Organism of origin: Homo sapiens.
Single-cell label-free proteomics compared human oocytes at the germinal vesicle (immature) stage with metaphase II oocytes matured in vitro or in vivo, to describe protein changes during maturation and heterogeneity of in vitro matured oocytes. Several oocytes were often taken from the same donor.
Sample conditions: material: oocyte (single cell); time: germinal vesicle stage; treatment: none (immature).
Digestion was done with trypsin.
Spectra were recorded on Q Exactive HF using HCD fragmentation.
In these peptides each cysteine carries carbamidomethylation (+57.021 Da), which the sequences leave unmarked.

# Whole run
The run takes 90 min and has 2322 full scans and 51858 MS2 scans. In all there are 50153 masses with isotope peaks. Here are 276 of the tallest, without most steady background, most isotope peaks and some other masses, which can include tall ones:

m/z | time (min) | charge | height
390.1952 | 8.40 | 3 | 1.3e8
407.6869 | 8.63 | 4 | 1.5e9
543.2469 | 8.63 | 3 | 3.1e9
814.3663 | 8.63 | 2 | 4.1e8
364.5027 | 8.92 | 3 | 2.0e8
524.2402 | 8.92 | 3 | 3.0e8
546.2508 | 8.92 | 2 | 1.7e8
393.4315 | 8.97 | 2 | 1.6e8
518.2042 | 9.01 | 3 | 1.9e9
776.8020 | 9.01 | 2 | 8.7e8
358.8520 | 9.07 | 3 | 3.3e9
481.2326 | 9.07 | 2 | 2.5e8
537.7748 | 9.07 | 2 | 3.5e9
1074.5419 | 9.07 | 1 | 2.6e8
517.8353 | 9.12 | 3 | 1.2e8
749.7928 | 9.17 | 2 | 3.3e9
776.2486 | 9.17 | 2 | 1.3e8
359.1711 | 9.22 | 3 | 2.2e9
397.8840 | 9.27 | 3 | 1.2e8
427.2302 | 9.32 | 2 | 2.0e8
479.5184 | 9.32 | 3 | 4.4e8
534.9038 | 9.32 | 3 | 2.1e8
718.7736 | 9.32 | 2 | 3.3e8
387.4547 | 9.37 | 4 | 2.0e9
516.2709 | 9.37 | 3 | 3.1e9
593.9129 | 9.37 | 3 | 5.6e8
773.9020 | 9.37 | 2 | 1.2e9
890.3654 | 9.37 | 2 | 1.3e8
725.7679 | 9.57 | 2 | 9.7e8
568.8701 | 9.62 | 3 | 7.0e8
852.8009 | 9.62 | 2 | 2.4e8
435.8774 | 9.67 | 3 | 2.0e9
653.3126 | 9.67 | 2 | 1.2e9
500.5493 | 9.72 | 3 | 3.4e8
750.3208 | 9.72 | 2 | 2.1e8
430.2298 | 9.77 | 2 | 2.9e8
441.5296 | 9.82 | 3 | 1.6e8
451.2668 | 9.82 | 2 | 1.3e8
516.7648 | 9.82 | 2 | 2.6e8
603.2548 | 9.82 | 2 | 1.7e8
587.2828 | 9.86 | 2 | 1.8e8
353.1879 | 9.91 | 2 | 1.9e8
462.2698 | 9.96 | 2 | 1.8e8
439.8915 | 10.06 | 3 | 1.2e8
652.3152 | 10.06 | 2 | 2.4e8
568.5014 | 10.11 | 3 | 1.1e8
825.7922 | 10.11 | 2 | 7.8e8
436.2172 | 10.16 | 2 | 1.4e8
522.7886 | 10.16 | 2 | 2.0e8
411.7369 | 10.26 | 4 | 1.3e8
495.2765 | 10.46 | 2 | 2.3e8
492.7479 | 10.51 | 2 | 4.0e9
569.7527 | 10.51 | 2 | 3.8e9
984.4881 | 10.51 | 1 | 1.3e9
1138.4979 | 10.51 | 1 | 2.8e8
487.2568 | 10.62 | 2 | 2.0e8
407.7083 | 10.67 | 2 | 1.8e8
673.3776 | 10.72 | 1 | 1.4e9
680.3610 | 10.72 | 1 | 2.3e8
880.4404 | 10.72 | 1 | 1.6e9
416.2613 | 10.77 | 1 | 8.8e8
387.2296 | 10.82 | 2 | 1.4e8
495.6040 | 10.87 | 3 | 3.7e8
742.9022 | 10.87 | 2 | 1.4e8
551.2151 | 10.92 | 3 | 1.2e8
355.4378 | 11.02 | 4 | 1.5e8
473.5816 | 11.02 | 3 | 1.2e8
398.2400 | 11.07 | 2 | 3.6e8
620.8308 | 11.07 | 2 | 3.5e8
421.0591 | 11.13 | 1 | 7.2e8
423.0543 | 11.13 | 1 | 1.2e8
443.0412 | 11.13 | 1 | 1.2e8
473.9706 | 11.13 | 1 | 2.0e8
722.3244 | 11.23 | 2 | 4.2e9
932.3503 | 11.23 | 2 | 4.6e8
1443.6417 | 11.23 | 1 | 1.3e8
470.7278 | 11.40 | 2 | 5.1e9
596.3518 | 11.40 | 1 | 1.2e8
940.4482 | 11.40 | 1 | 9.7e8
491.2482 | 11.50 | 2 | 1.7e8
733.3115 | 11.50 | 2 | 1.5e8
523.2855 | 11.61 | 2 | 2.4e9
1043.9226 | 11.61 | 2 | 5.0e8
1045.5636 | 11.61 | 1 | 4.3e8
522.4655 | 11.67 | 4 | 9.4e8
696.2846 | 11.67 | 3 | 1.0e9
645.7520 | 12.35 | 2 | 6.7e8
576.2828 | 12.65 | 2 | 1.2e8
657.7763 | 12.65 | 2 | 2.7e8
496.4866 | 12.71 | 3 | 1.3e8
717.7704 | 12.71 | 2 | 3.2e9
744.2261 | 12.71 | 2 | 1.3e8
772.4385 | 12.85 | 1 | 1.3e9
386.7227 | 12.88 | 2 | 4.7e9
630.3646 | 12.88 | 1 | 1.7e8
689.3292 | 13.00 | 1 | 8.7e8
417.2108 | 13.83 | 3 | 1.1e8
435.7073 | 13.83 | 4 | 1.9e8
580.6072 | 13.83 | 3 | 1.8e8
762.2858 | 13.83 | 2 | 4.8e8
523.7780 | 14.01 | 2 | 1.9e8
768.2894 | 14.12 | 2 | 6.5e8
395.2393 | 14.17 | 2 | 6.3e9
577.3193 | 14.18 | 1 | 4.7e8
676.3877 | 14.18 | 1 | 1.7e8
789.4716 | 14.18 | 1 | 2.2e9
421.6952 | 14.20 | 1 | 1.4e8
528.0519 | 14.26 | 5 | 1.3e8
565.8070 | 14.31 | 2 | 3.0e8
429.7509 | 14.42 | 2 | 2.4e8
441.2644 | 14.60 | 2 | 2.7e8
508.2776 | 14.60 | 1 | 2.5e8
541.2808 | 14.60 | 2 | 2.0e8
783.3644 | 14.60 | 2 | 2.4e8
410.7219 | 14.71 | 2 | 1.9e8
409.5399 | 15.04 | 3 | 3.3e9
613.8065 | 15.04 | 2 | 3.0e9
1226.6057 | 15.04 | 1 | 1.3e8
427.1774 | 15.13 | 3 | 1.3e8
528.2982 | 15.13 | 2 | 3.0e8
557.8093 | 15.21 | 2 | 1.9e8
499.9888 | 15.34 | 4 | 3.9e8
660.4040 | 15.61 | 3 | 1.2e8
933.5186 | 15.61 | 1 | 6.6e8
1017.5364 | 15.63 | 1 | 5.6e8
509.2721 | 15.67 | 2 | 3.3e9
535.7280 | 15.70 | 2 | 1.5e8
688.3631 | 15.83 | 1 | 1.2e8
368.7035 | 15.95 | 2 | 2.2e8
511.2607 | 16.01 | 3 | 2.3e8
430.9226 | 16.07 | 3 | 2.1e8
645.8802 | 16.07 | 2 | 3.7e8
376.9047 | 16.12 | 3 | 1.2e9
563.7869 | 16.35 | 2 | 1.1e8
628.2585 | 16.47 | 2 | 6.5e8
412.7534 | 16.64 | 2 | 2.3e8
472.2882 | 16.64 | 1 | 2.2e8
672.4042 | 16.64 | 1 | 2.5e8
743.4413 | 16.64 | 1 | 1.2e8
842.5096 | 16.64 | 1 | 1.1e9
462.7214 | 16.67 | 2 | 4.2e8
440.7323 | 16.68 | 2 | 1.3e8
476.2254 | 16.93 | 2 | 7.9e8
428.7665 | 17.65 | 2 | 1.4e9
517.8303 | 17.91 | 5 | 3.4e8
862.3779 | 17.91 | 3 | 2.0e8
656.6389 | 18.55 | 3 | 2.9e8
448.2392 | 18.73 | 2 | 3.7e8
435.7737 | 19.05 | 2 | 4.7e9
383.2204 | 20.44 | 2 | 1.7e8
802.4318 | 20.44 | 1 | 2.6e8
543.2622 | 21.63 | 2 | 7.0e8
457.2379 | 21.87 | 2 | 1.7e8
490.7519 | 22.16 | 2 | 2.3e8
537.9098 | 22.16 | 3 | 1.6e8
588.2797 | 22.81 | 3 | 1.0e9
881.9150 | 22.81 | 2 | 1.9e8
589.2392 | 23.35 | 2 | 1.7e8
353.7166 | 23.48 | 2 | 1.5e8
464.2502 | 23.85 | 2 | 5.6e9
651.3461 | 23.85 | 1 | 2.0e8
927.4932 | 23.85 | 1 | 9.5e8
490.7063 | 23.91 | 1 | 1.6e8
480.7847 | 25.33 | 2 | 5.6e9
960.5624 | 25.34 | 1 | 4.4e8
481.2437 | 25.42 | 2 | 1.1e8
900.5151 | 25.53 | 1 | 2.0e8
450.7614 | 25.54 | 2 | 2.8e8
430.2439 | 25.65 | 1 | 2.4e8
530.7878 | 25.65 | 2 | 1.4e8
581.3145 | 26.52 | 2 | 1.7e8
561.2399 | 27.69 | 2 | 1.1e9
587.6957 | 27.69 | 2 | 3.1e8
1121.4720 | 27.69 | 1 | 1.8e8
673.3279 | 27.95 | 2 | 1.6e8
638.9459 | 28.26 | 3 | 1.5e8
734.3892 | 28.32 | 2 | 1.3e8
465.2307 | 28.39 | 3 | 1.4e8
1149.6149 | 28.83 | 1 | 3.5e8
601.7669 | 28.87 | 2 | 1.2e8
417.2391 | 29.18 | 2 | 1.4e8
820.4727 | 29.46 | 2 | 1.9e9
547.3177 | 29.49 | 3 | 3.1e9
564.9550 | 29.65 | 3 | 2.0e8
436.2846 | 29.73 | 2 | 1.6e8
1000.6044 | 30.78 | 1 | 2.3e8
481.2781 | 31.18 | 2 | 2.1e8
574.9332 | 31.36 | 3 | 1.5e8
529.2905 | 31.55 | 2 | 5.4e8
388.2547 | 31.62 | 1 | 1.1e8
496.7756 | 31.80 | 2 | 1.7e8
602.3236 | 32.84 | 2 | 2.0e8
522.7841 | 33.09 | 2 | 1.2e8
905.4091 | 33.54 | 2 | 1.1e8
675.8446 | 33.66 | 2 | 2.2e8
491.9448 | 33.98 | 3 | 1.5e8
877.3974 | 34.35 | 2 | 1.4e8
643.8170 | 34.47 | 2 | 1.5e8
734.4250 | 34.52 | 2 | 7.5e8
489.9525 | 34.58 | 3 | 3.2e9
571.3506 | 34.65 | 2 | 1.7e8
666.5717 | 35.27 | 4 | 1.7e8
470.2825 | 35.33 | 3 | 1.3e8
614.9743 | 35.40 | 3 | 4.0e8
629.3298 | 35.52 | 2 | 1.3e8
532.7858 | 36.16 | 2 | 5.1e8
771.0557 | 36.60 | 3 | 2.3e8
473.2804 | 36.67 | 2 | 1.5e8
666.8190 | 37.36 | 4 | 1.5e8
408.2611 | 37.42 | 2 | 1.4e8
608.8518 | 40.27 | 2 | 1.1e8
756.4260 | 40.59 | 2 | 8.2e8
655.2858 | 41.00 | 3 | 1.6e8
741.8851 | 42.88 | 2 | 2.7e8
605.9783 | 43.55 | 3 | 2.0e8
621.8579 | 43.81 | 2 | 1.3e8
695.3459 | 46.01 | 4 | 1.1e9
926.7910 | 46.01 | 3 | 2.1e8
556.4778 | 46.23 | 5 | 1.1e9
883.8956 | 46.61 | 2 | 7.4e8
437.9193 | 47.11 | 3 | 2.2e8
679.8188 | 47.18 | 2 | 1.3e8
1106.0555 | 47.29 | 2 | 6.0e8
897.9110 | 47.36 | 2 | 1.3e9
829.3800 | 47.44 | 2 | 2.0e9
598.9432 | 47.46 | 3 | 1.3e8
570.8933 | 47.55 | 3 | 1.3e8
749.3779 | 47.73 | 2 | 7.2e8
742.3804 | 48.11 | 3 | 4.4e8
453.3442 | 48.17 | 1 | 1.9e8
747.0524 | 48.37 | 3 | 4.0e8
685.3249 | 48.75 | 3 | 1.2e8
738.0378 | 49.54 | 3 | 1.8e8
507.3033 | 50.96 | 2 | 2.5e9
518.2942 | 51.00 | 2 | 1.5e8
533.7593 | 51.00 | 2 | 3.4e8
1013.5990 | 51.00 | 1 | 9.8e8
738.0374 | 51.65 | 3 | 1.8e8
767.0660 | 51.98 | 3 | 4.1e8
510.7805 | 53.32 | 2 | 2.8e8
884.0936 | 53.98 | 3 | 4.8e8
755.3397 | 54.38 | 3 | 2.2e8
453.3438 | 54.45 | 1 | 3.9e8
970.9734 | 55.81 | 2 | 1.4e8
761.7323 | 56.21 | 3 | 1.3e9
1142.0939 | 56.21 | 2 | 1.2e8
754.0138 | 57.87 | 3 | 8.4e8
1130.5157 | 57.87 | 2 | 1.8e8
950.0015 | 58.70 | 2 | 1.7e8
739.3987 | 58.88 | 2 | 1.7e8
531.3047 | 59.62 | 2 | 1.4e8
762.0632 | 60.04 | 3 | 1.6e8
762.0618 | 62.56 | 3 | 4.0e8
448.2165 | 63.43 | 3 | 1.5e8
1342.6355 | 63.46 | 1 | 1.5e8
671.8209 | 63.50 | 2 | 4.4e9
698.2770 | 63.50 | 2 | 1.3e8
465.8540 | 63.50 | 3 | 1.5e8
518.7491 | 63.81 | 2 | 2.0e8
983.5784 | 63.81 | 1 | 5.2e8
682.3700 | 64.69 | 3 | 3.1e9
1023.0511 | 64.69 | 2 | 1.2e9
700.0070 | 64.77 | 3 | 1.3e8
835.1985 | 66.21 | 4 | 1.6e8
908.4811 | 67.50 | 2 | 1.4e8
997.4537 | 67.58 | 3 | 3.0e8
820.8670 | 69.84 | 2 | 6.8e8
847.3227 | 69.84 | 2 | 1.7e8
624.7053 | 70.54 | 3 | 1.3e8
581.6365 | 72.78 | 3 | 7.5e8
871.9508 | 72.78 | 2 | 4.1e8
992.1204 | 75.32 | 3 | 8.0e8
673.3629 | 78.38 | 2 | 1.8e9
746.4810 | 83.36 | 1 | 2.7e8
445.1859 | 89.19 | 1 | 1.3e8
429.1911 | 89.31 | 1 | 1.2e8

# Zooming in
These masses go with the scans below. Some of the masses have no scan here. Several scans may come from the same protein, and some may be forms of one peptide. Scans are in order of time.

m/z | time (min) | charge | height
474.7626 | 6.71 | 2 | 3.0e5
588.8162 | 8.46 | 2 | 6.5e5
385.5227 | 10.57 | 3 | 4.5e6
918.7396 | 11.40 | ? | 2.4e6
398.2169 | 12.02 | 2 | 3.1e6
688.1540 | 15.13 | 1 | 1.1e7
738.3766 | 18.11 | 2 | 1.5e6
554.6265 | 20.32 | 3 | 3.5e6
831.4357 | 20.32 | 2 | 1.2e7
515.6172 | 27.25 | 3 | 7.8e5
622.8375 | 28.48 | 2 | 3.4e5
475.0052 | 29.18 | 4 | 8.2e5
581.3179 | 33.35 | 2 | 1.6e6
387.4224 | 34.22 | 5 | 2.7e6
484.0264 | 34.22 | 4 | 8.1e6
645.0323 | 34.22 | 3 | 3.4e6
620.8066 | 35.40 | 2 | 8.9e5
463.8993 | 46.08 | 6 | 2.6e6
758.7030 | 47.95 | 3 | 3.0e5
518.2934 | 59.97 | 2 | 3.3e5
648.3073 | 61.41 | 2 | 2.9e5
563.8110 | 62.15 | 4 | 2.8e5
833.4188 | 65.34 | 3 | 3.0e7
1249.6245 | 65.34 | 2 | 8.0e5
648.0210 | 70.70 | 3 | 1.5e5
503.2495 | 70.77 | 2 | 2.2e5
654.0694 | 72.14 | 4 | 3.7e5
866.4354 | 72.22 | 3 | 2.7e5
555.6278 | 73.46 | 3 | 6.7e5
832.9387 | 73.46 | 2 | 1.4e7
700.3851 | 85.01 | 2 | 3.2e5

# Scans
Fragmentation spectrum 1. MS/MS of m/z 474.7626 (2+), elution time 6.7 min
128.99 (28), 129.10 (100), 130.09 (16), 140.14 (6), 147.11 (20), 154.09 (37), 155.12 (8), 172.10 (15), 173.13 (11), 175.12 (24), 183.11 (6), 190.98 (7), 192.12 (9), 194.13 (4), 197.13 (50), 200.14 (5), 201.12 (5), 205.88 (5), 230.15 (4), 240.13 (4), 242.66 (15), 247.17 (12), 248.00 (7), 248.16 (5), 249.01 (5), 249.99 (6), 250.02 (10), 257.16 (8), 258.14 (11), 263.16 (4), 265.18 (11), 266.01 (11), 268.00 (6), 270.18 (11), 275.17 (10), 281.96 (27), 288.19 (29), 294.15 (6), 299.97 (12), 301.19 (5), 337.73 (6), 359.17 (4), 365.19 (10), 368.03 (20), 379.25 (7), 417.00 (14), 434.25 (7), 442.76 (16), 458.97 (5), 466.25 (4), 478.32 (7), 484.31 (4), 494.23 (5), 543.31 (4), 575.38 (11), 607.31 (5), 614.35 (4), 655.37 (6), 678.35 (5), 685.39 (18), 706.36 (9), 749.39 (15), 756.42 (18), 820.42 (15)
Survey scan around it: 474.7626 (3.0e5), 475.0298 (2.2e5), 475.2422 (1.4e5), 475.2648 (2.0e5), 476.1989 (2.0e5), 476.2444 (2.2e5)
Matched peaks: {"129.10": "y1-H2O", "147.11": "y1", "756.42": "y8-CH4SO", "685.39": "y7-CH4SO", "130.09": "y1-NH3", "442.76": "p-CH4SO 2+", "820.42": "y8", "749.39": "y7", "365.19": "y3", "294.15": "y2", "183.11": "b2-NH3", "655.37": "b7", "678.35": "y6", "494.23": "y4", "301.19": "y3-CH4SO", "200.14": "b2", "607.31": "y5", "614.35": "y6-CH4SO", "543.31": "y5-CH4SO", "230.15": "y2-CH4SO", "466.25": "p-NH3 2+"}
Candidate: KAAALEAM(ox)K [highly likely, 90%]
From: Stress-induced-phosphoprotein 1 (STIP1, P31948)

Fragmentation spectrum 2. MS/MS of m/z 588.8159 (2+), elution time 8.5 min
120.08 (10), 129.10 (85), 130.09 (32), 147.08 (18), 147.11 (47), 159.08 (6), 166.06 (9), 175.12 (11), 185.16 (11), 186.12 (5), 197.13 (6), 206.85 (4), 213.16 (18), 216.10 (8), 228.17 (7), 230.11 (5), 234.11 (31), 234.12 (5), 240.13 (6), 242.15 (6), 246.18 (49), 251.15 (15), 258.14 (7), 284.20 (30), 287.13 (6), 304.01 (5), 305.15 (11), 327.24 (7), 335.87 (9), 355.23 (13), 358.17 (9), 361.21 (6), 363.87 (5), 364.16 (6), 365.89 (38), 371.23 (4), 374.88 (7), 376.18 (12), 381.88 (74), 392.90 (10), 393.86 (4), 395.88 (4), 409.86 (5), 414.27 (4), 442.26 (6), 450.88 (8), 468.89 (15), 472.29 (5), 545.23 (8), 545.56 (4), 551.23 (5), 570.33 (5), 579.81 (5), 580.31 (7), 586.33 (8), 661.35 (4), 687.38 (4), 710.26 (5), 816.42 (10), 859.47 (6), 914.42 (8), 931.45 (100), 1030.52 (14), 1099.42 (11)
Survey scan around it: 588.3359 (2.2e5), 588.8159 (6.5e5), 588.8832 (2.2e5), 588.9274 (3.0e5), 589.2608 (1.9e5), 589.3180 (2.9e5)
Matched peaks: {"931.45": "b8", "129.10": "y1-H2O", "246.18": "y2", "147.11": "y1", "130.09": "y1-NH3", "1030.52": "b9", "816.42": "b7", "914.42": "b8-NH3", "586.33": "b5", "228.17": "y2-H2O", "580.31": "p-NH3 2+", "361.21": "y3", "579.81": "p-H2O 2+", "472.29": "b4", "687.38": "b6"}
Candidate: RTTINTEDVK [almost certain, 99%]
From: Centromere protein S (CENPS, Q8N2Z9)

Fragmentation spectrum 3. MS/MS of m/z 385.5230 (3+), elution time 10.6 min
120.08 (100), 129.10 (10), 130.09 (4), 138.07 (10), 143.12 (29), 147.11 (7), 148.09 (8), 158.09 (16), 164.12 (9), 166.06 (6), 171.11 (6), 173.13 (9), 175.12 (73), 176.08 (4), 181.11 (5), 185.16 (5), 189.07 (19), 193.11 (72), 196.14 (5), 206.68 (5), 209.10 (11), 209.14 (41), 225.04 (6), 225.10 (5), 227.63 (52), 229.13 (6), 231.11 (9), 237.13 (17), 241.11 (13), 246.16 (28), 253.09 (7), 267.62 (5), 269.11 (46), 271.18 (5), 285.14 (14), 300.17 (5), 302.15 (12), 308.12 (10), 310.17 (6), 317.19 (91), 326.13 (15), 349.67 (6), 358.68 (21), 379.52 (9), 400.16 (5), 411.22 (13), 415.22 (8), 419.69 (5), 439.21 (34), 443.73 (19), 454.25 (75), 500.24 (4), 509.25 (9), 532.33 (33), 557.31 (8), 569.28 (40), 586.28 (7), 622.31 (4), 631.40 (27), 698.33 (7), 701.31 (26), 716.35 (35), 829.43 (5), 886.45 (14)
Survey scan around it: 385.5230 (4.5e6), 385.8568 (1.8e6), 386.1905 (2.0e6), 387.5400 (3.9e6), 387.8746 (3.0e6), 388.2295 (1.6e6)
Matched peaks: {"120.08": "F immonium", "317.19": "y3", "454.25": "y4", "175.12": "y1", "227.63": "y4 2+", "269.11": "b2", "569.28": "y5", "716.35": "y6", "439.21": "b4", "143.12": "internal-GL-CO", "246.16": "y2", "701.31": "b6", "358.68": "y6 2+", "443.73": "y8 2+", "189.07": "internal-MG", "158.09": "y1-NH3", "326.13": "b3", "886.45": "y8", "285.14": "y5 2+", "241.11": "a2", "411.22": "a4", "302.15": "internal-MGL", "209.10": "internal-HA", "308.12": "b3-H2O", "509.25": "y9 2+", "379.52": "p-H2O 3+", "415.22": "y7 2+", "698.33": "y6-H2O", "253.09": "internal-DH", "586.28": "b5", "229.13": "y2-NH3", "171.11": "internal-GL", "349.67": "y6-H2O 2+", "181.11": "internal-HA-CO", "300.17": "y3-NH3", "829.43": "y7", "419.69": "b7 2+", "225.10": "internal-DH-CO", "400.16": "internal-FDH", "500.24": "y9-H2O 2+"}
Candidate: HMGLFDHAAR [almost certain, 99%]
From: Isocitrate dehydrogenase [NAD] subunit alpha, mitochondrial (IDH3A, P50213)

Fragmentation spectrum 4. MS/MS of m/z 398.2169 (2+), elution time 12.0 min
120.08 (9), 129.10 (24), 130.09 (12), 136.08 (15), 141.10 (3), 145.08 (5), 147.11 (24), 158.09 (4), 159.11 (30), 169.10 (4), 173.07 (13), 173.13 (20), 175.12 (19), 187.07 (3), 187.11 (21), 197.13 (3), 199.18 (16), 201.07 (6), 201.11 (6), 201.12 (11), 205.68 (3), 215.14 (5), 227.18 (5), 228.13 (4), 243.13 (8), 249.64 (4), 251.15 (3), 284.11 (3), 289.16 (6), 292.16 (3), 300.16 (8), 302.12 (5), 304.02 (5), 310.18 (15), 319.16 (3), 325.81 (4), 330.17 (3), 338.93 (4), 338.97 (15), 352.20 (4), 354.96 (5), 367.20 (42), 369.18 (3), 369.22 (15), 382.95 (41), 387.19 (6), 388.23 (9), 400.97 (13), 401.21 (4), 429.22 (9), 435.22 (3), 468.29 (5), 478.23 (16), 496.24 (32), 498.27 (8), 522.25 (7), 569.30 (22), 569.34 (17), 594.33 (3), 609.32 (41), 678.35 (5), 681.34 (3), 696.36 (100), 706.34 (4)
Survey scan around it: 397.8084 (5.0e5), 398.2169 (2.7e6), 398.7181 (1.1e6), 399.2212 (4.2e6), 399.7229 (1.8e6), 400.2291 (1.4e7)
Matched peaks: {"696.36": "y6", "367.20": "y3", "609.32": "y5", "496.24": "y4", "159.11": "a2", "129.10": "y1-H2O", "147.11": "y1", "187.11": "b2", "173.13": "internal-SI-CO", "478.23": "y4-H2O", "310.18": "y2", "136.08": "Y immonium", "130.09": "y1-NH3", "201.12": "internal-SI", "243.13": "internal-IE", "300.16": "internal-IEG", "387.19": "internal-SIEG", "215.14": "internal-IE-CO", "678.35": "y6-H2O", "169.10": "b2-H2O", "292.16": "y2-H2O", "330.17": "internal-SIE", "187.07": "internal-EG"}
Candidate: VSIEGYK [almost certain, 99%]
From: Isocitrate dehydrogenase [NAD] subunit alpha, mitochondrial (IDH3A, P50213)

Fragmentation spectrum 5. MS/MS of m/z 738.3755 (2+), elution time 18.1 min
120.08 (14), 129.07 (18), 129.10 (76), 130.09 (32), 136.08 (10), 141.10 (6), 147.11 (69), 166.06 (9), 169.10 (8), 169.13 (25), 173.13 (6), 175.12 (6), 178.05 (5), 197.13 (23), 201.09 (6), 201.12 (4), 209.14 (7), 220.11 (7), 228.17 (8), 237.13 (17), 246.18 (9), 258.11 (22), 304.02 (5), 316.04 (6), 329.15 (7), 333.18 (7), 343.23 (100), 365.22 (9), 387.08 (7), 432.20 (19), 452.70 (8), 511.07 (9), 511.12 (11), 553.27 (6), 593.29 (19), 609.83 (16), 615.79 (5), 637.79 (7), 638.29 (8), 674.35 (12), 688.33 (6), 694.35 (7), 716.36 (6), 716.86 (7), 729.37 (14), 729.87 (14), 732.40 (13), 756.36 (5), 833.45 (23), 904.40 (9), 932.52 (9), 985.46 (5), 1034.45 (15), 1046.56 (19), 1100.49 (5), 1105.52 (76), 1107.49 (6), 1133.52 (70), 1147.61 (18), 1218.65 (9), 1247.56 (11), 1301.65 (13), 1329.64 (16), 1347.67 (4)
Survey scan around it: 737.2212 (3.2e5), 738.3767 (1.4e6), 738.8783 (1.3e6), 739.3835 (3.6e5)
Matched peaks: nothing assigned
Candidate: unassigned

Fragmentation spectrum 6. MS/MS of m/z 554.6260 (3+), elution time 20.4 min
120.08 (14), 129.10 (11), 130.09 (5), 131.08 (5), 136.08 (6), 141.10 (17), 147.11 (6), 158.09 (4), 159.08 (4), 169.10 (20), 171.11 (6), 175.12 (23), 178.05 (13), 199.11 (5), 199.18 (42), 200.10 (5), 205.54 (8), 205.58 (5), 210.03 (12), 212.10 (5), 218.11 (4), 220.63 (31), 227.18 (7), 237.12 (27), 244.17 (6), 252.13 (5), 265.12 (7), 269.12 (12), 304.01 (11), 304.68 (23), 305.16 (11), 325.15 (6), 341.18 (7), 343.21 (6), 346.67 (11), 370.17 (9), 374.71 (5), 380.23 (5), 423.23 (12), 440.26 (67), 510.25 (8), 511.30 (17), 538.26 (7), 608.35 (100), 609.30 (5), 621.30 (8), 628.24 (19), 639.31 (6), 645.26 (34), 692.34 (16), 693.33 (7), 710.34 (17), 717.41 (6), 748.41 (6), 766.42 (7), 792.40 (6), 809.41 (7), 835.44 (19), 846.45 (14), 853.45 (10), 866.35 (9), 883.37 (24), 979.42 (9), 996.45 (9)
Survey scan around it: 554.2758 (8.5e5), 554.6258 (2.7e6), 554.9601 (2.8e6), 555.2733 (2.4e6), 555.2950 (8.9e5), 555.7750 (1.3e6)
Matched peaks: {"608.35": "y6", "440.26": "y4", "220.63": "y4 2+", "175.12": "y1", "304.68": "y6 2+", "169.10": "internal-PA", "835.44": "y9-H2O", "141.10": "internal-PA-CO", "511.30": "y5", "710.34": "b8", "692.34": "b8-H2O", "423.23": "y4-NH3", "269.12": "internal-PGN", "853.45": "y9", "370.17": "b4", "621.30": "b7-H2O", "538.26": "b6", "341.18": "internal-PATA", "766.42": "y8", "809.41": "b9", "343.21": "y3", "748.41": "y8-H2O", "171.11": "a2", "639.31": "b7", "199.11": "b2", "131.08": "internal-GT-CO", "212.10": "internal-NP", "374.71": "y8-H2O 2+", "158.09": "y1-NH3", "159.08": "internal-GT"}
Candidate: TPGNPATAVSGTPAPPAR [almost certain, 99%]
From: Y-box-binding protein 2 (YBX2, Q9Y2T7)

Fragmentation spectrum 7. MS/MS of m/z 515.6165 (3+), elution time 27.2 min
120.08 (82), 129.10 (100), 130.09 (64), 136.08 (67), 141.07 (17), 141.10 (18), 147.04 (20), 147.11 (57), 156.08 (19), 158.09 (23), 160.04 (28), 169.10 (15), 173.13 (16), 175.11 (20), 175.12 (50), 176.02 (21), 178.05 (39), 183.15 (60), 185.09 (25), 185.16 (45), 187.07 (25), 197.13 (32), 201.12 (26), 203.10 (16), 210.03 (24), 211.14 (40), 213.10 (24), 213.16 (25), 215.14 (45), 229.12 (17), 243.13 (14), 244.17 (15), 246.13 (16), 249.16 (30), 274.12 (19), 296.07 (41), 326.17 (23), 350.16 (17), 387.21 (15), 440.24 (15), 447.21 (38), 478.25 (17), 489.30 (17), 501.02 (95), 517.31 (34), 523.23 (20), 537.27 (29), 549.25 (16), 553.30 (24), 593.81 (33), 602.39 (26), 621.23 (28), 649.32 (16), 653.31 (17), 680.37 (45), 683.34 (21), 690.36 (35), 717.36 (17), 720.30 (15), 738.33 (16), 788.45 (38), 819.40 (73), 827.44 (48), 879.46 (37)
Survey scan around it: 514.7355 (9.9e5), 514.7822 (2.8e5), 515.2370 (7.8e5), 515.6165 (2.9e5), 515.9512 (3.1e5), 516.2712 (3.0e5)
Matched peaks: {"183.15": "a2", "211.14": "b2", "447.21": "y4", "879.46": "y8", "213.10": "y2", "683.34": "y6", "156.08": "y1", "350.16": "y3", "440.24": "y8 2+"}
Candidate: LPLDINPVVHPHGH [highly likely, 90%]
From: Tubulin--tyrosine ligase-like protein 12 (TTLL12, Q14166)

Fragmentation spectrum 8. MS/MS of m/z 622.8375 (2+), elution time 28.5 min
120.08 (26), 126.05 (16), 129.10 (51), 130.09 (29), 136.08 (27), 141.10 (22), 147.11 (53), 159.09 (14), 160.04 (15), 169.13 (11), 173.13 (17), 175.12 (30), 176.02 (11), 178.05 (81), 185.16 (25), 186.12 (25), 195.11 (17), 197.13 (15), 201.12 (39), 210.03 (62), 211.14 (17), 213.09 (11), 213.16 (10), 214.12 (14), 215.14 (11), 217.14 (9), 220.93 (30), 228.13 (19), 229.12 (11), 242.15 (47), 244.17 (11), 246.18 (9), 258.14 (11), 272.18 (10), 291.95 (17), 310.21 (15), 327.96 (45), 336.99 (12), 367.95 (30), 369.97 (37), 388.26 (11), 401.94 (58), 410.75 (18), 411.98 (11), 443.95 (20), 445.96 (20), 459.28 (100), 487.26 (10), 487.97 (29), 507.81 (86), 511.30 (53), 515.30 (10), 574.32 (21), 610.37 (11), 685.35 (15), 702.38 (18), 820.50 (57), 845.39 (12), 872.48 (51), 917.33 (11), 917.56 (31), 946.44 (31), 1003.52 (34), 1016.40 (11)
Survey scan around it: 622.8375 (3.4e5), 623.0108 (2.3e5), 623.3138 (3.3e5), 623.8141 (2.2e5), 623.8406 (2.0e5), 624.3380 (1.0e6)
Matched peaks: {"147.11": "y1", "872.48": "y8", "129.10": "y1-H2O", "242.15": "b3", "1003.52": "y9", "130.09": "y1-NH3", "574.32": "y5", "702.38": "y6", "685.35": "y6-NH3", "258.14": "y2-NH3", "388.26": "y3"}
Candidate: GAIMGIQGEIQK [almost certain, 99%]
From: Alpha-actinin-3 (ACTN3, Q08043)

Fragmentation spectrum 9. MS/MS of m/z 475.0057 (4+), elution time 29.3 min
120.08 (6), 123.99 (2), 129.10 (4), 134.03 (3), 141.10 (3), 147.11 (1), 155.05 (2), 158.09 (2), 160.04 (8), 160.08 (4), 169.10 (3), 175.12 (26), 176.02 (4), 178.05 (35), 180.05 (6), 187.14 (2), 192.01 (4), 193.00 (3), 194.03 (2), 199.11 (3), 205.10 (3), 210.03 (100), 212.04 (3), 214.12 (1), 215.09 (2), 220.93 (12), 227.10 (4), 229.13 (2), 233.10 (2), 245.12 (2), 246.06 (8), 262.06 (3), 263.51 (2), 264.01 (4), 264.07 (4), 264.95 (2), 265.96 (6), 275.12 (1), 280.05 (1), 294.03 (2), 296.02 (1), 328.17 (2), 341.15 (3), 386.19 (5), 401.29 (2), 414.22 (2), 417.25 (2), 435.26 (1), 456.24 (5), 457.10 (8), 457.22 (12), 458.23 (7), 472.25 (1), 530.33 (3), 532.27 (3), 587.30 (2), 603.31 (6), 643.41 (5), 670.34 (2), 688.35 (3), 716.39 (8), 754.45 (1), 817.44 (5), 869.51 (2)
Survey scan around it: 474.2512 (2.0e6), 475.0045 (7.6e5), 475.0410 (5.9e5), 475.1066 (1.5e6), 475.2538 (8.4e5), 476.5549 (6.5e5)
Matched peaks: {"175.12": "y1", "643.41": "y5", "530.33": "y4", "688.35": "b7", "158.09": "y1-NH3", "401.29": "y3", "587.30": "b6", "869.51": "y7", "670.34": "b7-H2O", "275.12": "b2", "754.45": "y6-H2O", "435.26": "y7 2+"}
Candidate: HHLGAATPENPEIELLR [highly likely, 90%]
From: c-Myc-binding protein (MYCBP, Q99417)

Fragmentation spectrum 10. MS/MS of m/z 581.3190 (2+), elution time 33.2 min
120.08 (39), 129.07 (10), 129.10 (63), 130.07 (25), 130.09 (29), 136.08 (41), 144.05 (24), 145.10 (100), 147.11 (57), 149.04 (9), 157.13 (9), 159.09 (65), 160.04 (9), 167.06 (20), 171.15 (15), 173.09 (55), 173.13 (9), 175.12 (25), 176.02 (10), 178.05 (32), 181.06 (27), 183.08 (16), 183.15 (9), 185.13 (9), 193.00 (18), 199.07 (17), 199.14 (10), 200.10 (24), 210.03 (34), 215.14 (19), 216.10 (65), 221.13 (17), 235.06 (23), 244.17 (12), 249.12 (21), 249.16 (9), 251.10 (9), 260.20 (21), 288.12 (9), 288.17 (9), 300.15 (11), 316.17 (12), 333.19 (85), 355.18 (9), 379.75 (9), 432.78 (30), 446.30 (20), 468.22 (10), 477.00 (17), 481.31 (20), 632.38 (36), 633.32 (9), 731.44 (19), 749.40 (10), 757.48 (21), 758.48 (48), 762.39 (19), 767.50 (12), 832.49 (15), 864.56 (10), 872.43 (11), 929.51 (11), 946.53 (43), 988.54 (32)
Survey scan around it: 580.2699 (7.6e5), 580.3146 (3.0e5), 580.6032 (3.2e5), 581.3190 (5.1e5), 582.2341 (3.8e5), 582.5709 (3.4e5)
Matched peaks: {"216.10": "b2", "159.09": "W immonium", "129.10": "y1-H2O", "147.11": "y1", "946.53": "y8", "632.38": "y5", "130.09": "y1-NH3", "260.20": "y2", "446.30": "y4", "731.44": "y6", "199.07": "b2-NH3", "832.49": "y7", "929.51": "y8-NH3"}
Candidate: SQNTVWSVIK [almost certain, 99%]
From: Mitochondrial ornithine transporter 1 (SLC25A15, Q9Y619)

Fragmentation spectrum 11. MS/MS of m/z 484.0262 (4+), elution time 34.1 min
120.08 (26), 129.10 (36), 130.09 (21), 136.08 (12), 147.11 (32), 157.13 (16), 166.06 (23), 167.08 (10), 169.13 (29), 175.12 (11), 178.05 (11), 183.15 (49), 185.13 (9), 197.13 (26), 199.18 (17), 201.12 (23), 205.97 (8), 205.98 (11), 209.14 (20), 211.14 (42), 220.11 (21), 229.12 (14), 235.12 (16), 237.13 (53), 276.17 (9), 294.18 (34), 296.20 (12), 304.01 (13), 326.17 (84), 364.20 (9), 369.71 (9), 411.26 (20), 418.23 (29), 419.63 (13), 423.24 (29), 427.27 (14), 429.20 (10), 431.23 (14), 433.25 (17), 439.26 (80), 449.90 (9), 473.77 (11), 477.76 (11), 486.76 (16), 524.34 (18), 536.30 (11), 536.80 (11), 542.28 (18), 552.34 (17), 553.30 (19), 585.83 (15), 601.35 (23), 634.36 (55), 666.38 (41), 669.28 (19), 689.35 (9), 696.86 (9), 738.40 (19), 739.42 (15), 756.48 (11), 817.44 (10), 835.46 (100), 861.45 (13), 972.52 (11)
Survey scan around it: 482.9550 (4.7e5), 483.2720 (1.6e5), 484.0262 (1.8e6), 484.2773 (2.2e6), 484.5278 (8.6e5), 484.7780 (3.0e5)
Relative to scan 7, the neutral mass is about 388.25 Da heavier. Shared peaks include scan 7's b2. Moved by the same mass, divided by the ion's charge: scan 7's y2 to 601.35 (y5 here), y3 to 738.40 (y6 here), y4 to 835.46 (y7 here), y8 2+ to 634.36 (y11 2+ here).
Matched peaks: {"835.46": "y7", "326.17": "internal-PLD", "439.26": "b4", "634.36": "y11 2+", "237.13": "internal-VH", "183.15": "a2", "211.14": "b2", "666.38": "b6", "129.10": "y1-H2O", "294.18": "y2", "147.11": "y1", "418.23": "y7 2+", "423.24": "y11 3+", "169.13": "internal-PV-CO", "197.13": "internal-PV", "120.08": "F immonium", "601.35": "y5", "201.12": "internal-LD-CO", "130.09": "y1-NH3", "209.14": "internal-VH-CO", "411.26": "a4", "553.30": "internal-PLDIN", "738.40": "y6", "542.28": "internal-PHGHI", "524.34": "a5", "433.25": "internal-PVVH", "552.34": "b5", "235.12": "internal-HP", "486.76": "y8 2+", "585.83": "y10 2+", "229.12": "internal-LD", "296.20": "internal-PVV", "972.52": "y8", "536.80": "y9 2+ isotope", "536.30": "y9 2+", "429.20": "internal-HPHG", "689.35": "internal-PHGHIF", "276.17": "y2-H2O", "369.71": "y6 2+"}
Candidate: LPLDINPVVHPHGHIFK [almost certain, 99%]
From: Tubulin--tyrosine ligase-like protein 12 (TTLL12, Q14166)

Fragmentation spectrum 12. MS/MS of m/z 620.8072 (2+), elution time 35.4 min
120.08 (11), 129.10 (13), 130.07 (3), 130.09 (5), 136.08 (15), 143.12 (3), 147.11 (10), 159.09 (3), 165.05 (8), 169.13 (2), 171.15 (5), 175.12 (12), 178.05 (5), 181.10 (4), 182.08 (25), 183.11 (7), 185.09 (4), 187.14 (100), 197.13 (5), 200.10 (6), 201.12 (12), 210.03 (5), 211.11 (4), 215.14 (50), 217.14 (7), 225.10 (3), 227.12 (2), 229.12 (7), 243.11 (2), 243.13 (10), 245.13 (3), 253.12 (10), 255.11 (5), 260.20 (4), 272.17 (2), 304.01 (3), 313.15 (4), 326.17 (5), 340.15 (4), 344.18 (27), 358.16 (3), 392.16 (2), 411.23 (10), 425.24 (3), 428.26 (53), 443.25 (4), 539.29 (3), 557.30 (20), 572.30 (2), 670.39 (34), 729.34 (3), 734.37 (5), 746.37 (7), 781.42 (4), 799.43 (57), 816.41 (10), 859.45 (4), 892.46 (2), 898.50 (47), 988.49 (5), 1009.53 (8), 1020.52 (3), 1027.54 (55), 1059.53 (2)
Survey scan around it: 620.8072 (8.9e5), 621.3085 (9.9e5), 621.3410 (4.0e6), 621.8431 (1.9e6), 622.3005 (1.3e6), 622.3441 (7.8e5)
Matched peaks: {"182.08": "y1", "136.08": "Y immonium", "253.12": "y2", "746.37": "b6", "988.49": "b8", "859.45": "b7", "729.34": "b6-NH3", "1059.53": "b9"}
Candidate: KLMMNQLEAY [highly likely, 90%]
From: Mitochondrial ornithine transporter 1 (SLC25A15, Q9Y619)

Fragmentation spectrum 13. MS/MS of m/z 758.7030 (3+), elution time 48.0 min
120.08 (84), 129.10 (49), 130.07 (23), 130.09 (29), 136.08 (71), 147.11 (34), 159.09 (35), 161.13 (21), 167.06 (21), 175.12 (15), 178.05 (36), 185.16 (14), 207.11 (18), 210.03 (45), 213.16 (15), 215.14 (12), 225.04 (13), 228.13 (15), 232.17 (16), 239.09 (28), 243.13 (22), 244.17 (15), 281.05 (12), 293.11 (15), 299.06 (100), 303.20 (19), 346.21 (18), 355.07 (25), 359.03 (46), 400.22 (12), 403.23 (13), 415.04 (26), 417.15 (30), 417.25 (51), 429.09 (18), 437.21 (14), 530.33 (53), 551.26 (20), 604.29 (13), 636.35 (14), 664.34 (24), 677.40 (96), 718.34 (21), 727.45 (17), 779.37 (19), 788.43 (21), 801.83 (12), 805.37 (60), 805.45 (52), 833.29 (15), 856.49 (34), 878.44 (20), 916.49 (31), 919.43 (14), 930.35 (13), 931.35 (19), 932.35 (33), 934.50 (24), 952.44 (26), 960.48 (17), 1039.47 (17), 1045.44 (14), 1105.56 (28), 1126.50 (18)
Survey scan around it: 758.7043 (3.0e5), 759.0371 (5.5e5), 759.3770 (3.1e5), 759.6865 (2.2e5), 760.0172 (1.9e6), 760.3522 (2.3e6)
Matched peaks: {"120.08": "F immonium", "136.08": "Y immonium", "805.37": "y7", "129.10": "y1-H2O", "159.09": "W immonium", "856.49": "b7", "147.11": "y1", "130.09": "y1-NH3", "952.44": "y8", "718.34": "y6", "1126.50": "y10", "346.21": "y3", "727.45": "b6", "1039.47": "y9", "604.29": "y5"}
Candidate: KIVSWLEYESSFSNEEAQK [almost certain, 99%]
From: Peptidyl-prolyl cis-trans isomerase FKBP4 (FKBP4, Q02790)

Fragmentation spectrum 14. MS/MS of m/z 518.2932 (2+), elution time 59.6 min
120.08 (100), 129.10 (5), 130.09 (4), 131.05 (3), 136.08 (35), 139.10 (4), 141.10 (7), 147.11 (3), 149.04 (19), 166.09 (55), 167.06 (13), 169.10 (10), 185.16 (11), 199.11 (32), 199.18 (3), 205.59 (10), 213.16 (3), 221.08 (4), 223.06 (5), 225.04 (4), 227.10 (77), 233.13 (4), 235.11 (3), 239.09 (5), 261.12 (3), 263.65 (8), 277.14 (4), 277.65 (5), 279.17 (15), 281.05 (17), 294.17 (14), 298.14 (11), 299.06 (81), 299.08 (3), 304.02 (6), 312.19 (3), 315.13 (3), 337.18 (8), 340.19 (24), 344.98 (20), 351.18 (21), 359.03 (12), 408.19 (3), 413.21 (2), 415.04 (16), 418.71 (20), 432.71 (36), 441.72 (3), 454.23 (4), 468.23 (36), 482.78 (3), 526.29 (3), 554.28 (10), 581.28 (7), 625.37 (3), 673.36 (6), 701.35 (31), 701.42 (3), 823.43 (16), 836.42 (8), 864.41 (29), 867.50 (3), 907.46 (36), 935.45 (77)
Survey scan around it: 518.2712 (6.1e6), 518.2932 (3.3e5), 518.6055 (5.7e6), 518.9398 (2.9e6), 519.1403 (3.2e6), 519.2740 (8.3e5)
Matched peaks: nothing assigned
Candidate: unknown

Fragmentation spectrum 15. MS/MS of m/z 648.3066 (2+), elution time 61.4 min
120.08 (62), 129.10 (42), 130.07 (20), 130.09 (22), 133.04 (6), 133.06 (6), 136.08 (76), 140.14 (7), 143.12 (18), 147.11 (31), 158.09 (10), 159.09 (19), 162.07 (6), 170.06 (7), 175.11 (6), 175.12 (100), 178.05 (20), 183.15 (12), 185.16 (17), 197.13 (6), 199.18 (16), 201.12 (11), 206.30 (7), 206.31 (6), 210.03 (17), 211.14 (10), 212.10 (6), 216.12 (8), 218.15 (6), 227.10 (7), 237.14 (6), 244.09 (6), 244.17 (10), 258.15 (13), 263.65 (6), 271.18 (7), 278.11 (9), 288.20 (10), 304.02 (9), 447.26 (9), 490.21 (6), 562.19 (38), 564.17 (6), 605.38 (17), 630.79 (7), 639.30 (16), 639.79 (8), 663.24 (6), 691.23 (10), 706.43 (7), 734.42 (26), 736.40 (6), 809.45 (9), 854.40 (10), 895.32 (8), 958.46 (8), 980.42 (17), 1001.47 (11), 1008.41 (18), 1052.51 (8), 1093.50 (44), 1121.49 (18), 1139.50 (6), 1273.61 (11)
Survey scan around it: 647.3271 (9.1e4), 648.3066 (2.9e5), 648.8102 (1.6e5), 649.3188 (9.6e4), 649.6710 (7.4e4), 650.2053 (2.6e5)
Matched peaks: {"175.12": "y1", "136.08": "Y immonium", "120.08": "F immonium", "1093.50": "a10", "562.19": "b5", "734.42": "y6", "1121.49": "b10", "1008.41": "b9", "605.38": "y5", "980.42": "a9", "639.30": "p-H2O 2+", "1001.47": "y8-NH3", "158.09": "y1-NH3", "691.23": "b6", "854.40": "y7-NH3", "288.20": "y2", "278.11": "b3", "895.32": "b8", "639.79": "p-NH3 2+", "271.18": "y2-NH3", "663.24": "a6"}
Candidate: GGYFDEFGIIR, carrying a sodium ion in place of a proton (+21.982 Da) at an undetermined site [highly likely, 90%]
From: Glucose-6-phosphate 1-dehydrogenase (G6PD, P11413)

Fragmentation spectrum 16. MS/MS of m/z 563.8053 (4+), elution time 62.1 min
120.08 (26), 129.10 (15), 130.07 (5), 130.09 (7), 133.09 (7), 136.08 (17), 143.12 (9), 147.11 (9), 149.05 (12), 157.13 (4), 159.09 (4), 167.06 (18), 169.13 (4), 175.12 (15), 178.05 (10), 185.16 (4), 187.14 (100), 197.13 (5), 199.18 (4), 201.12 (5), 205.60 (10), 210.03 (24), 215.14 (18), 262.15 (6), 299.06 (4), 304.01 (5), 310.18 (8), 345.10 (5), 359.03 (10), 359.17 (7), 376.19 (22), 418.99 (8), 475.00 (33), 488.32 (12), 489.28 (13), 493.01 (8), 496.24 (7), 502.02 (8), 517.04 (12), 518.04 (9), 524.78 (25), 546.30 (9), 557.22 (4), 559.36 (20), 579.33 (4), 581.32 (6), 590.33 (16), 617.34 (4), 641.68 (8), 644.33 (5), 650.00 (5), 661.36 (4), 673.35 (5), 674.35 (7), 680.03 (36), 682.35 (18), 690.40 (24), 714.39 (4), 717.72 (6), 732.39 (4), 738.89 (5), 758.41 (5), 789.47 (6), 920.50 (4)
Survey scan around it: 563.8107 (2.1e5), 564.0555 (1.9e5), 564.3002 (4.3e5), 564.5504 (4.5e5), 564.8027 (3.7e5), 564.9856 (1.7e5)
Matched peaks: {"524.78": "b9 2+", "690.40": "y6", "559.36": "y5", "682.35": "b12 2+", "175.12": "y1", "488.32": "y4", "789.47": "y7", "581.32": "b10 2+", "673.35": "b12-H2O 2+", "920.50": "b8"}
Candidate: KVQHQDALQISDVVMASLLR as its M+1 isotope [more likely than not, 75%]; another sequence or form [less likely, 25%]
From: Importin subunit beta-1 (KPNB1, Q14974), if the peptide is right

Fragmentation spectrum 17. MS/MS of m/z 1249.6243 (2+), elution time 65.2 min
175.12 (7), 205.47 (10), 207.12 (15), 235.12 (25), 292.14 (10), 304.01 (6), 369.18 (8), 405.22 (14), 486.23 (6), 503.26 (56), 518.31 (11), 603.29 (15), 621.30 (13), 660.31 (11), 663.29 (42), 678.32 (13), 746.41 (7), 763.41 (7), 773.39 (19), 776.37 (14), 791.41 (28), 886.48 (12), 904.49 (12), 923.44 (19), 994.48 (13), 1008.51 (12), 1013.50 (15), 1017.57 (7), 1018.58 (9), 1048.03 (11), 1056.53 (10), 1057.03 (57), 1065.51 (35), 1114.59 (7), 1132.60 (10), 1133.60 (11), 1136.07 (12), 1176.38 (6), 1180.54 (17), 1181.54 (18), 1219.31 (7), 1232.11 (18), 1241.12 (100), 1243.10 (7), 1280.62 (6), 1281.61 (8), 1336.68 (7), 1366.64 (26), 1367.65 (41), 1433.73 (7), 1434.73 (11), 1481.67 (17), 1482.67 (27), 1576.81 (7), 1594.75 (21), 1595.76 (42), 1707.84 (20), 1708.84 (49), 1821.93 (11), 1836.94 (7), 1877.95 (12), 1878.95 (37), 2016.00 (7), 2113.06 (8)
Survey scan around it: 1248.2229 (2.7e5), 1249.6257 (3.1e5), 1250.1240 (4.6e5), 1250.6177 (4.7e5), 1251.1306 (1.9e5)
Matched peaks: {"1241.12": "p-NH3 2+", "503.26": "y5", "663.29": "y6", "1367.65": "y13 isotope", "1065.51": "y10", "791.41": "b8", "1482.67": "y14 isotope", "1366.64": "y13", "235.12": "internal-PH", "1594.75": "y15", "1707.84": "y16", "923.44": "y8", "773.39": "b8-H2O", "1181.54": "y11 isotope", "1481.67": "y14", "1180.54": "y11", "207.12": "internal-PH-CO", "603.29": "b6-H2O", "405.22": "internal-PHGI", "776.37": "y7", "994.48": "y9", "621.30": "b6", "678.32": "b7", "1877.95": "y18", "886.48": "b9-H2O", "904.49": "b9", "1133.60": "b11 isotope", "518.31": "internal-PHGII", "660.31": "b7-H2O", "1434.73": "b14 isotope", "1132.60": "b11", "1056.53": "y20 2+", "292.14": "internal-PHG", "1018.58": "b10 isotope", "369.18": "b4-H2O", "175.12": "y1", "1114.59": "b11-H2O", "763.41": "a8", "1017.57": "b10", "1433.73": "b14", "486.23": "y5-NH3"}
Candidate: EVGTPHGIILDSVDAAFICPGSSR [almost certain, 99%]
From: Hemopexin (HPX, P02790)

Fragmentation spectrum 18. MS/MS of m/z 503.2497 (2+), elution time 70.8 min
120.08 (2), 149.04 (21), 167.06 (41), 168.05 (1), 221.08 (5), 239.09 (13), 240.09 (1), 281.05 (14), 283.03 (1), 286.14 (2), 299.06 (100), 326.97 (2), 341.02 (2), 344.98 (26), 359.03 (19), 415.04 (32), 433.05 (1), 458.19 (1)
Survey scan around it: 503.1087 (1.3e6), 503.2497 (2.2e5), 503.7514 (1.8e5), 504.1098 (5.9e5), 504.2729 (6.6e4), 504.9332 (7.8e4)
Matched peaks: nothing assigned
Candidate: unassigned

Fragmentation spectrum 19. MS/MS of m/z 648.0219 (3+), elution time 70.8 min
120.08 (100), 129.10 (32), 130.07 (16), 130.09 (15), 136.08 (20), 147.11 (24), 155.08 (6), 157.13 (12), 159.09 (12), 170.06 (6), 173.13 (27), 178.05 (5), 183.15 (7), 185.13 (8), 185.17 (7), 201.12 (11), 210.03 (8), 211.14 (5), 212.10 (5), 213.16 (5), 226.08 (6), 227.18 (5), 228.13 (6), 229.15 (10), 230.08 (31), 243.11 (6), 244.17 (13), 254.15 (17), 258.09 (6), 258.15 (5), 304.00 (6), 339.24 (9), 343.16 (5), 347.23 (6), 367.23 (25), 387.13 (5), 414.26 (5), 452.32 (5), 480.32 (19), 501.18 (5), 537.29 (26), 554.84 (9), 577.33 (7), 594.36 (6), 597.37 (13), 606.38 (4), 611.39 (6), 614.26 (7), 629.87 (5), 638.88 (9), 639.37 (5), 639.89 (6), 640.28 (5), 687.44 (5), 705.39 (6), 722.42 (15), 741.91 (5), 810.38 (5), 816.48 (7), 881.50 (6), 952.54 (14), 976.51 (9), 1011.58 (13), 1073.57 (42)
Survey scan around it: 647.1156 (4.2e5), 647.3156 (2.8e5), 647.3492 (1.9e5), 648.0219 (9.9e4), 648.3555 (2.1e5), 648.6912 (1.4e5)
Matched peaks: {"120.08": "F immonium", "1073.57": "y9", "129.10": "y1-H2O", "173.13": "internal-TV-CO", "537.29": "y9 2+", "367.23": "b4", "147.11": "y1", "480.32": "b5", "254.15": "b3", "130.09": "y1-NH3", "722.42": "b7", "201.12": "internal-TV", "229.15": "y2-NH3", "976.51": "y8", "339.24": "a4", "185.17": "internal-VL-CO", "816.48": "y7", "577.33": "b6-NH3", "614.26": "internal-PCENL", "243.11": "internal-NQ", "594.36": "b6", "705.39": "b7-NH3", "228.13": "internal-LN", "155.08": "b2", "258.09": "internal-PC", "347.23": "y3", "452.32": "a5", "387.13": "internal-PCE", "501.18": "internal-PCEN", "687.44": "y6", "213.16": "internal-VL", "227.18": "internal-LL"}
Candidate: PGVLLNQFPCENLLTVK [almost certain, 99%]
From: Tubulin--tyrosine ligase-like protein 12 (TTLL12, Q14166)

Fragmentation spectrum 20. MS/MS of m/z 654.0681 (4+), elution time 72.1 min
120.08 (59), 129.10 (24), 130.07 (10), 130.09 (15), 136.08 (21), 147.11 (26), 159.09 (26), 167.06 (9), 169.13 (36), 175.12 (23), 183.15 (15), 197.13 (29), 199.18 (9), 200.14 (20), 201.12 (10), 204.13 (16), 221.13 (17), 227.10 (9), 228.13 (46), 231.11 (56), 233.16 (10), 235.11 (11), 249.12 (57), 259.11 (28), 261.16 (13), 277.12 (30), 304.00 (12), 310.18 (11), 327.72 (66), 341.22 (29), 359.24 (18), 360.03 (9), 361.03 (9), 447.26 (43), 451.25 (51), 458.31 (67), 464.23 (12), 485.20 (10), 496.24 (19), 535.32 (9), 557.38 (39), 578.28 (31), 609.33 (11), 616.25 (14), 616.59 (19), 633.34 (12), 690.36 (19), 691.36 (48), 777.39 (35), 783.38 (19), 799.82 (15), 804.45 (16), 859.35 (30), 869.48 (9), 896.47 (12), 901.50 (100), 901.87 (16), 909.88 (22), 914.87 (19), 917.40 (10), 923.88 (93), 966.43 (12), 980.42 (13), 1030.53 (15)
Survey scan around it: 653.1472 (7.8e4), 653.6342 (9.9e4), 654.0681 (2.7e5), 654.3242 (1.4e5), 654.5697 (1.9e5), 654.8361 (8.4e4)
Matched peaks: {"923.88": "b17 2+", "458.31": "y4", "327.72": "y6 2+", "120.08": "F immonium", "249.12": "b2", "231.11": "b2-H2O", "557.38": "y5", "859.35": "b16 2+", "175.12": "y1", "914.87": "b17-H2O 2+", "359.24": "y3", "221.13": "a2", "980.42": "b18 2+", "917.40": "b8"}
Candidate: TFSHELSDFGLESTAGEIPVVAIR and a calcium ion in place of two protons (+37.947 Da), position not fixed by the fragments [about even, 40%]; another sequence or form [about even, 60%]
From: Protein disulfide-isomerase A3 (PDIA3, P30101), if the peptide is right

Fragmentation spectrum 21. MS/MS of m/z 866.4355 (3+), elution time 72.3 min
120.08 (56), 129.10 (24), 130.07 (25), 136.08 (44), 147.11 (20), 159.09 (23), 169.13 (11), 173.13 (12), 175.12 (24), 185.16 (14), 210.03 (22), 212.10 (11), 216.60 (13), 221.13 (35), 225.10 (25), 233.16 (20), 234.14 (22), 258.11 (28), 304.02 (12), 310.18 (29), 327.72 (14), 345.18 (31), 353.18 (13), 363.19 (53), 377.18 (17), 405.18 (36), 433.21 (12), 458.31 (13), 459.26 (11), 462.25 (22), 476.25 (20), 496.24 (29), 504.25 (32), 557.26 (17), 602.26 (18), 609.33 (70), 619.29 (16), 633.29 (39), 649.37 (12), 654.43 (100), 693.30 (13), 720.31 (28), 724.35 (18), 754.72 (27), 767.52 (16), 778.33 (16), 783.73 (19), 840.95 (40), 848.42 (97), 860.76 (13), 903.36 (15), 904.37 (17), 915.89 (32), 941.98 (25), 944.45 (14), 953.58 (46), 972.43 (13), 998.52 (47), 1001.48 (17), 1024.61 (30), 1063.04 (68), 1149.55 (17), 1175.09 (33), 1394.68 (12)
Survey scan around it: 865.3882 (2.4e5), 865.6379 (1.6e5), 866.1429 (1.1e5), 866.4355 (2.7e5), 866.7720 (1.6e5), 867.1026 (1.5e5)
Matched peaks: {"654.43": "y6", "1063.04": "y20 2+", "120.08": "F immonium", "998.52": "y19 2+", "953.58": "y9", "221.13": "a2", "1175.09": "y22 2+", "915.89": "b17 2+", "1024.61": "y10", "258.11": "internal-AGE", "754.72": "y21 3+", "941.98": "y18 2+", "175.12": "y1", "783.73": "y22 3+", "602.26": "b5", "767.52": "y7", "327.72": "y6 2+", "972.43": "b18 2+", "860.76": "p-NH3 3+", "693.30": "b12 2+", "458.31": "y4"}
Candidate: TFSHELSDFGLESTAGEIPVVAIR, carrying a sodium ion in place of a proton (+21.982 Da) at an undetermined site [about even, 40%]; another sequence or form [about even, 60%]
From: Protein disulfide-isomerase A3 (PDIA3, P30101), if the peptide is right

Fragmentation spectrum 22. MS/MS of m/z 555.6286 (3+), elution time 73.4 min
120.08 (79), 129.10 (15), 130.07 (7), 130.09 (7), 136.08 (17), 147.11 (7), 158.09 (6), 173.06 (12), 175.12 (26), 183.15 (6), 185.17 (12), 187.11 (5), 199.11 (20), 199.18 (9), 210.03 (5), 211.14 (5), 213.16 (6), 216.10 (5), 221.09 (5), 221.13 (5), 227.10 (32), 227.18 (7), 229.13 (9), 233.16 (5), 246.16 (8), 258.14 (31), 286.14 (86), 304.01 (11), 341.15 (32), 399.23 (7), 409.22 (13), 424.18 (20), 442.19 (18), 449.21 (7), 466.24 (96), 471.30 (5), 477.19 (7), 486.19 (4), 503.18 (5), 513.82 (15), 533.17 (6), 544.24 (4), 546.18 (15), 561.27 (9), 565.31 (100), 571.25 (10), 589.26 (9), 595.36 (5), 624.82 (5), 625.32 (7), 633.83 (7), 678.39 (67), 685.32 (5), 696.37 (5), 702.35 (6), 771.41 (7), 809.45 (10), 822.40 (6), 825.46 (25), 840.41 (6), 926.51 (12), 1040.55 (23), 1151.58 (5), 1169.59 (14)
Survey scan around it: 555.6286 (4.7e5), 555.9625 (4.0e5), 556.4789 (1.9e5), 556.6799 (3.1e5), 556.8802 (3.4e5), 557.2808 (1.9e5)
Matched peaks: {"565.31": "y5", "466.24": "y4", "286.14": "b3", "120.08": "F immonium", "678.39": "y6", "341.15": "internal-PEN", "227.10": "internal-PE", "258.14": "a3", "175.12": "y1", "825.46": "y7", "1040.55": "y9", "199.11": "internal-PE-CO", "442.19": "internal-PENT", "136.08": "Y immonium", "1169.59": "y10", "409.22": "y3", "926.51": "y8", "173.06": "b2", "185.17": "internal-IV-CO", "589.26": "internal-PENTF", "199.18": "internal-LL-CO", "229.13": "y2-NH3", "246.16": "y2", "227.18": "internal-LL", "633.83": "y11 2+", "399.23": "b4", "625.32": "b6", "449.21": "y4-NH3", "183.15": "internal-LP-CO", "702.35": "internal-PENTFI", "840.41": "b8", "158.09": "y1-NH3", "822.40": "b8-H2O", "213.16": "internal-IV", "216.10": "internal-NT", "624.82": "y11-H2O 2+", "211.14": "internal-LP", "221.09": "internal-GY", "1151.58": "y10-H2O"}
Candidate: DGLLPENTFIVGYAR [almost certain, 99%]
From: Glucose-6-phosphate 1-dehydrogenase (G6PD, P11413)

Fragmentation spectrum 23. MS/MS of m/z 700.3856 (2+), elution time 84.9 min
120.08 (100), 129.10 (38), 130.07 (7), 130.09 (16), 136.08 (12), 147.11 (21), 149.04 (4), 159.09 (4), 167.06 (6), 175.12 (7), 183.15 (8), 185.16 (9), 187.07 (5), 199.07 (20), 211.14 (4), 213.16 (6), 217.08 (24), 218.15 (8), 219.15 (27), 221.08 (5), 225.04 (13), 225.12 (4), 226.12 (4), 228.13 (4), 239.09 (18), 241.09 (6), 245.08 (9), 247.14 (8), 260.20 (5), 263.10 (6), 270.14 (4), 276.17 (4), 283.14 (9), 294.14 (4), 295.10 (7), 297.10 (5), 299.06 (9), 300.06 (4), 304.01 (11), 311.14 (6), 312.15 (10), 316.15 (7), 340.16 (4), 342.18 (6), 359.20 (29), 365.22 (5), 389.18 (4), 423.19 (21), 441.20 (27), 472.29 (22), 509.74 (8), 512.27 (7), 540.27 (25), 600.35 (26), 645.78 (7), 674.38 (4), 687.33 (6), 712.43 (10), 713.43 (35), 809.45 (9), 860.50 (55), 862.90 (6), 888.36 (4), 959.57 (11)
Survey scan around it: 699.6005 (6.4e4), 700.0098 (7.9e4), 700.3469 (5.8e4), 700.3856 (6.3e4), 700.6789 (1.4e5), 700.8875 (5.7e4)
Matched peaks: {"120.08": "F immonium", "860.50": "y7", "713.43": "y6", "359.20": "y3", "219.15": "internal-VF-CO", "441.20": "b4", "600.35": "y5", "540.27": "b5", "217.08": "internal-SE", "472.29": "y4", "423.19": "b4-H2O", "199.07": "internal-SE-H2O", "959.57": "y8", "312.15": "b3", "247.14": "internal-VF", "183.15": "internal-LP-CO", "316.15": "internal-SEV", "175.12": "y1", "512.27": "a5", "687.33": "b6", "342.18": "y3-NH3", "294.14": "b3-H2O", "211.14": "internal-LP", "225.12": "b2"}
Candidate: (pyro)-QLSEVFIQLPSR [almost certain, 99%]
From: SWI/SNF-related matrix-associated actin-dependent regulator of chromatin subfamily A member 2 (SMARCA2, P51531) (or a close relative)

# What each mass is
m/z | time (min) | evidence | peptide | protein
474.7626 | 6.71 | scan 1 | KAAALEAM(ox)K | STIP1
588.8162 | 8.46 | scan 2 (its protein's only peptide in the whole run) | RTTINTEDVK | CENPS (rests on one peptide)
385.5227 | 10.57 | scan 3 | HMGLFDHAAR | IDH3A
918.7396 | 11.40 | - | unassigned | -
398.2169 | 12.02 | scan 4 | VSIEGYK | IDH3A
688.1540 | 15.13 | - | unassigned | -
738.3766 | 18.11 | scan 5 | unassigned | -
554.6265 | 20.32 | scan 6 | TPGNPATAVSGTPAPPAR | YBX2
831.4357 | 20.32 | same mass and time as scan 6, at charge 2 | TPGNPATAVSGTPAPPAR | YBX2
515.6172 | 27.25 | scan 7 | LPLDINPVVHPHGH | TTLL12
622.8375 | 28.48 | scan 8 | GAIMGIQGEIQK | ACTN3
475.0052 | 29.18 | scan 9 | HHLGAATPENPEIELLR | MYCBP
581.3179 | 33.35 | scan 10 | SQNTVWSVIK | SLC25A15
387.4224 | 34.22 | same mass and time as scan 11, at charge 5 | LPLDINPVVHPHGHIFK | TTLL12
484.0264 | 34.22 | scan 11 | LPLDINPVVHPHGHIFK | TTLL12
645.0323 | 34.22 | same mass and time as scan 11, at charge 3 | LPLDINPVVHPHGHIFK | TTLL12
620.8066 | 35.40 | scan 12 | KLMMNQLEAY | SLC25A15
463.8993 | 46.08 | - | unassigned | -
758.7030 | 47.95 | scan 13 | KIVSWLEYESSFSNEEAQK | FKBP4
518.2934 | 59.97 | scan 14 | unassigned | -
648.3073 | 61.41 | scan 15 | GGYFDEFGIIR plus a sodium ion in place of a proton (+21.982 Da), site not determined | G6PD
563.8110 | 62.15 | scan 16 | KVQHQDALQISDVVMASLLR as its M+1 isotope (uncertain) | KPNB1, if the peptide is right
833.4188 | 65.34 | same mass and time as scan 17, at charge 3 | EVGTPHGIILDSVDAAFICPGSSR | HPX
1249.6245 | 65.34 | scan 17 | EVGTPHGIILDSVDAAFICPGSSR | HPX
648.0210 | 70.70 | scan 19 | PGVLLNQFPCENLLTVK | TTLL12
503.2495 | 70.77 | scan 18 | unassigned | -
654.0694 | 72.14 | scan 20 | TFSHELSDFGLESTAGEIPVVAIR with a calcium ion in place of two protons (+37.947 Da); the site is not settled (only a guess) | PDIA3, if the peptide is right
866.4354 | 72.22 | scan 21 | TFSHELSDFGLESTAGEIPVVAIR plus a sodium ion in place of a proton (+21.982 Da), site not determined (only a guess) | PDIA3, if the peptide is right
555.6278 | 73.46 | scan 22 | DGLLPENTFIVGYAR | G6PD
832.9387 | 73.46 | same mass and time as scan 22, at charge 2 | DGLLPENTFIVGYAR | G6PD
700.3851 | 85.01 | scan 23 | (pyro)-QLSEVFIQLPSR | SMARCA2 (or a close relative)

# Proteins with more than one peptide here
- Scans 3 and 4: 2 peptides of Isocitrate dehydrogenase [NAD] subunit alpha, mitochondrial (IDH3A, P50213). These scans cover residues 128-134 and 317-326 of its 366 residues.
- Scans 7, 11 and 19: 3 peptides of Tubulin--tyrosine ligase-like protein 12 (TTLL12, Q14166). These scans cover residues 290-306 and 352-368 of its 644 residues.
- Scans 10 and 12: 2 peptides of Mitochondrial ornithine transporter 1 (SLC25A15, Q9Y619). These scans cover residues 149-158 and 292-301 of its 301 residues.
- Scans 15 and 22: 2 peptides of Glucose-6-phosphate 1-dehydrogenase (G6PD, P11413). These scans cover residues 58-72 and 247-257 of its 515 residues.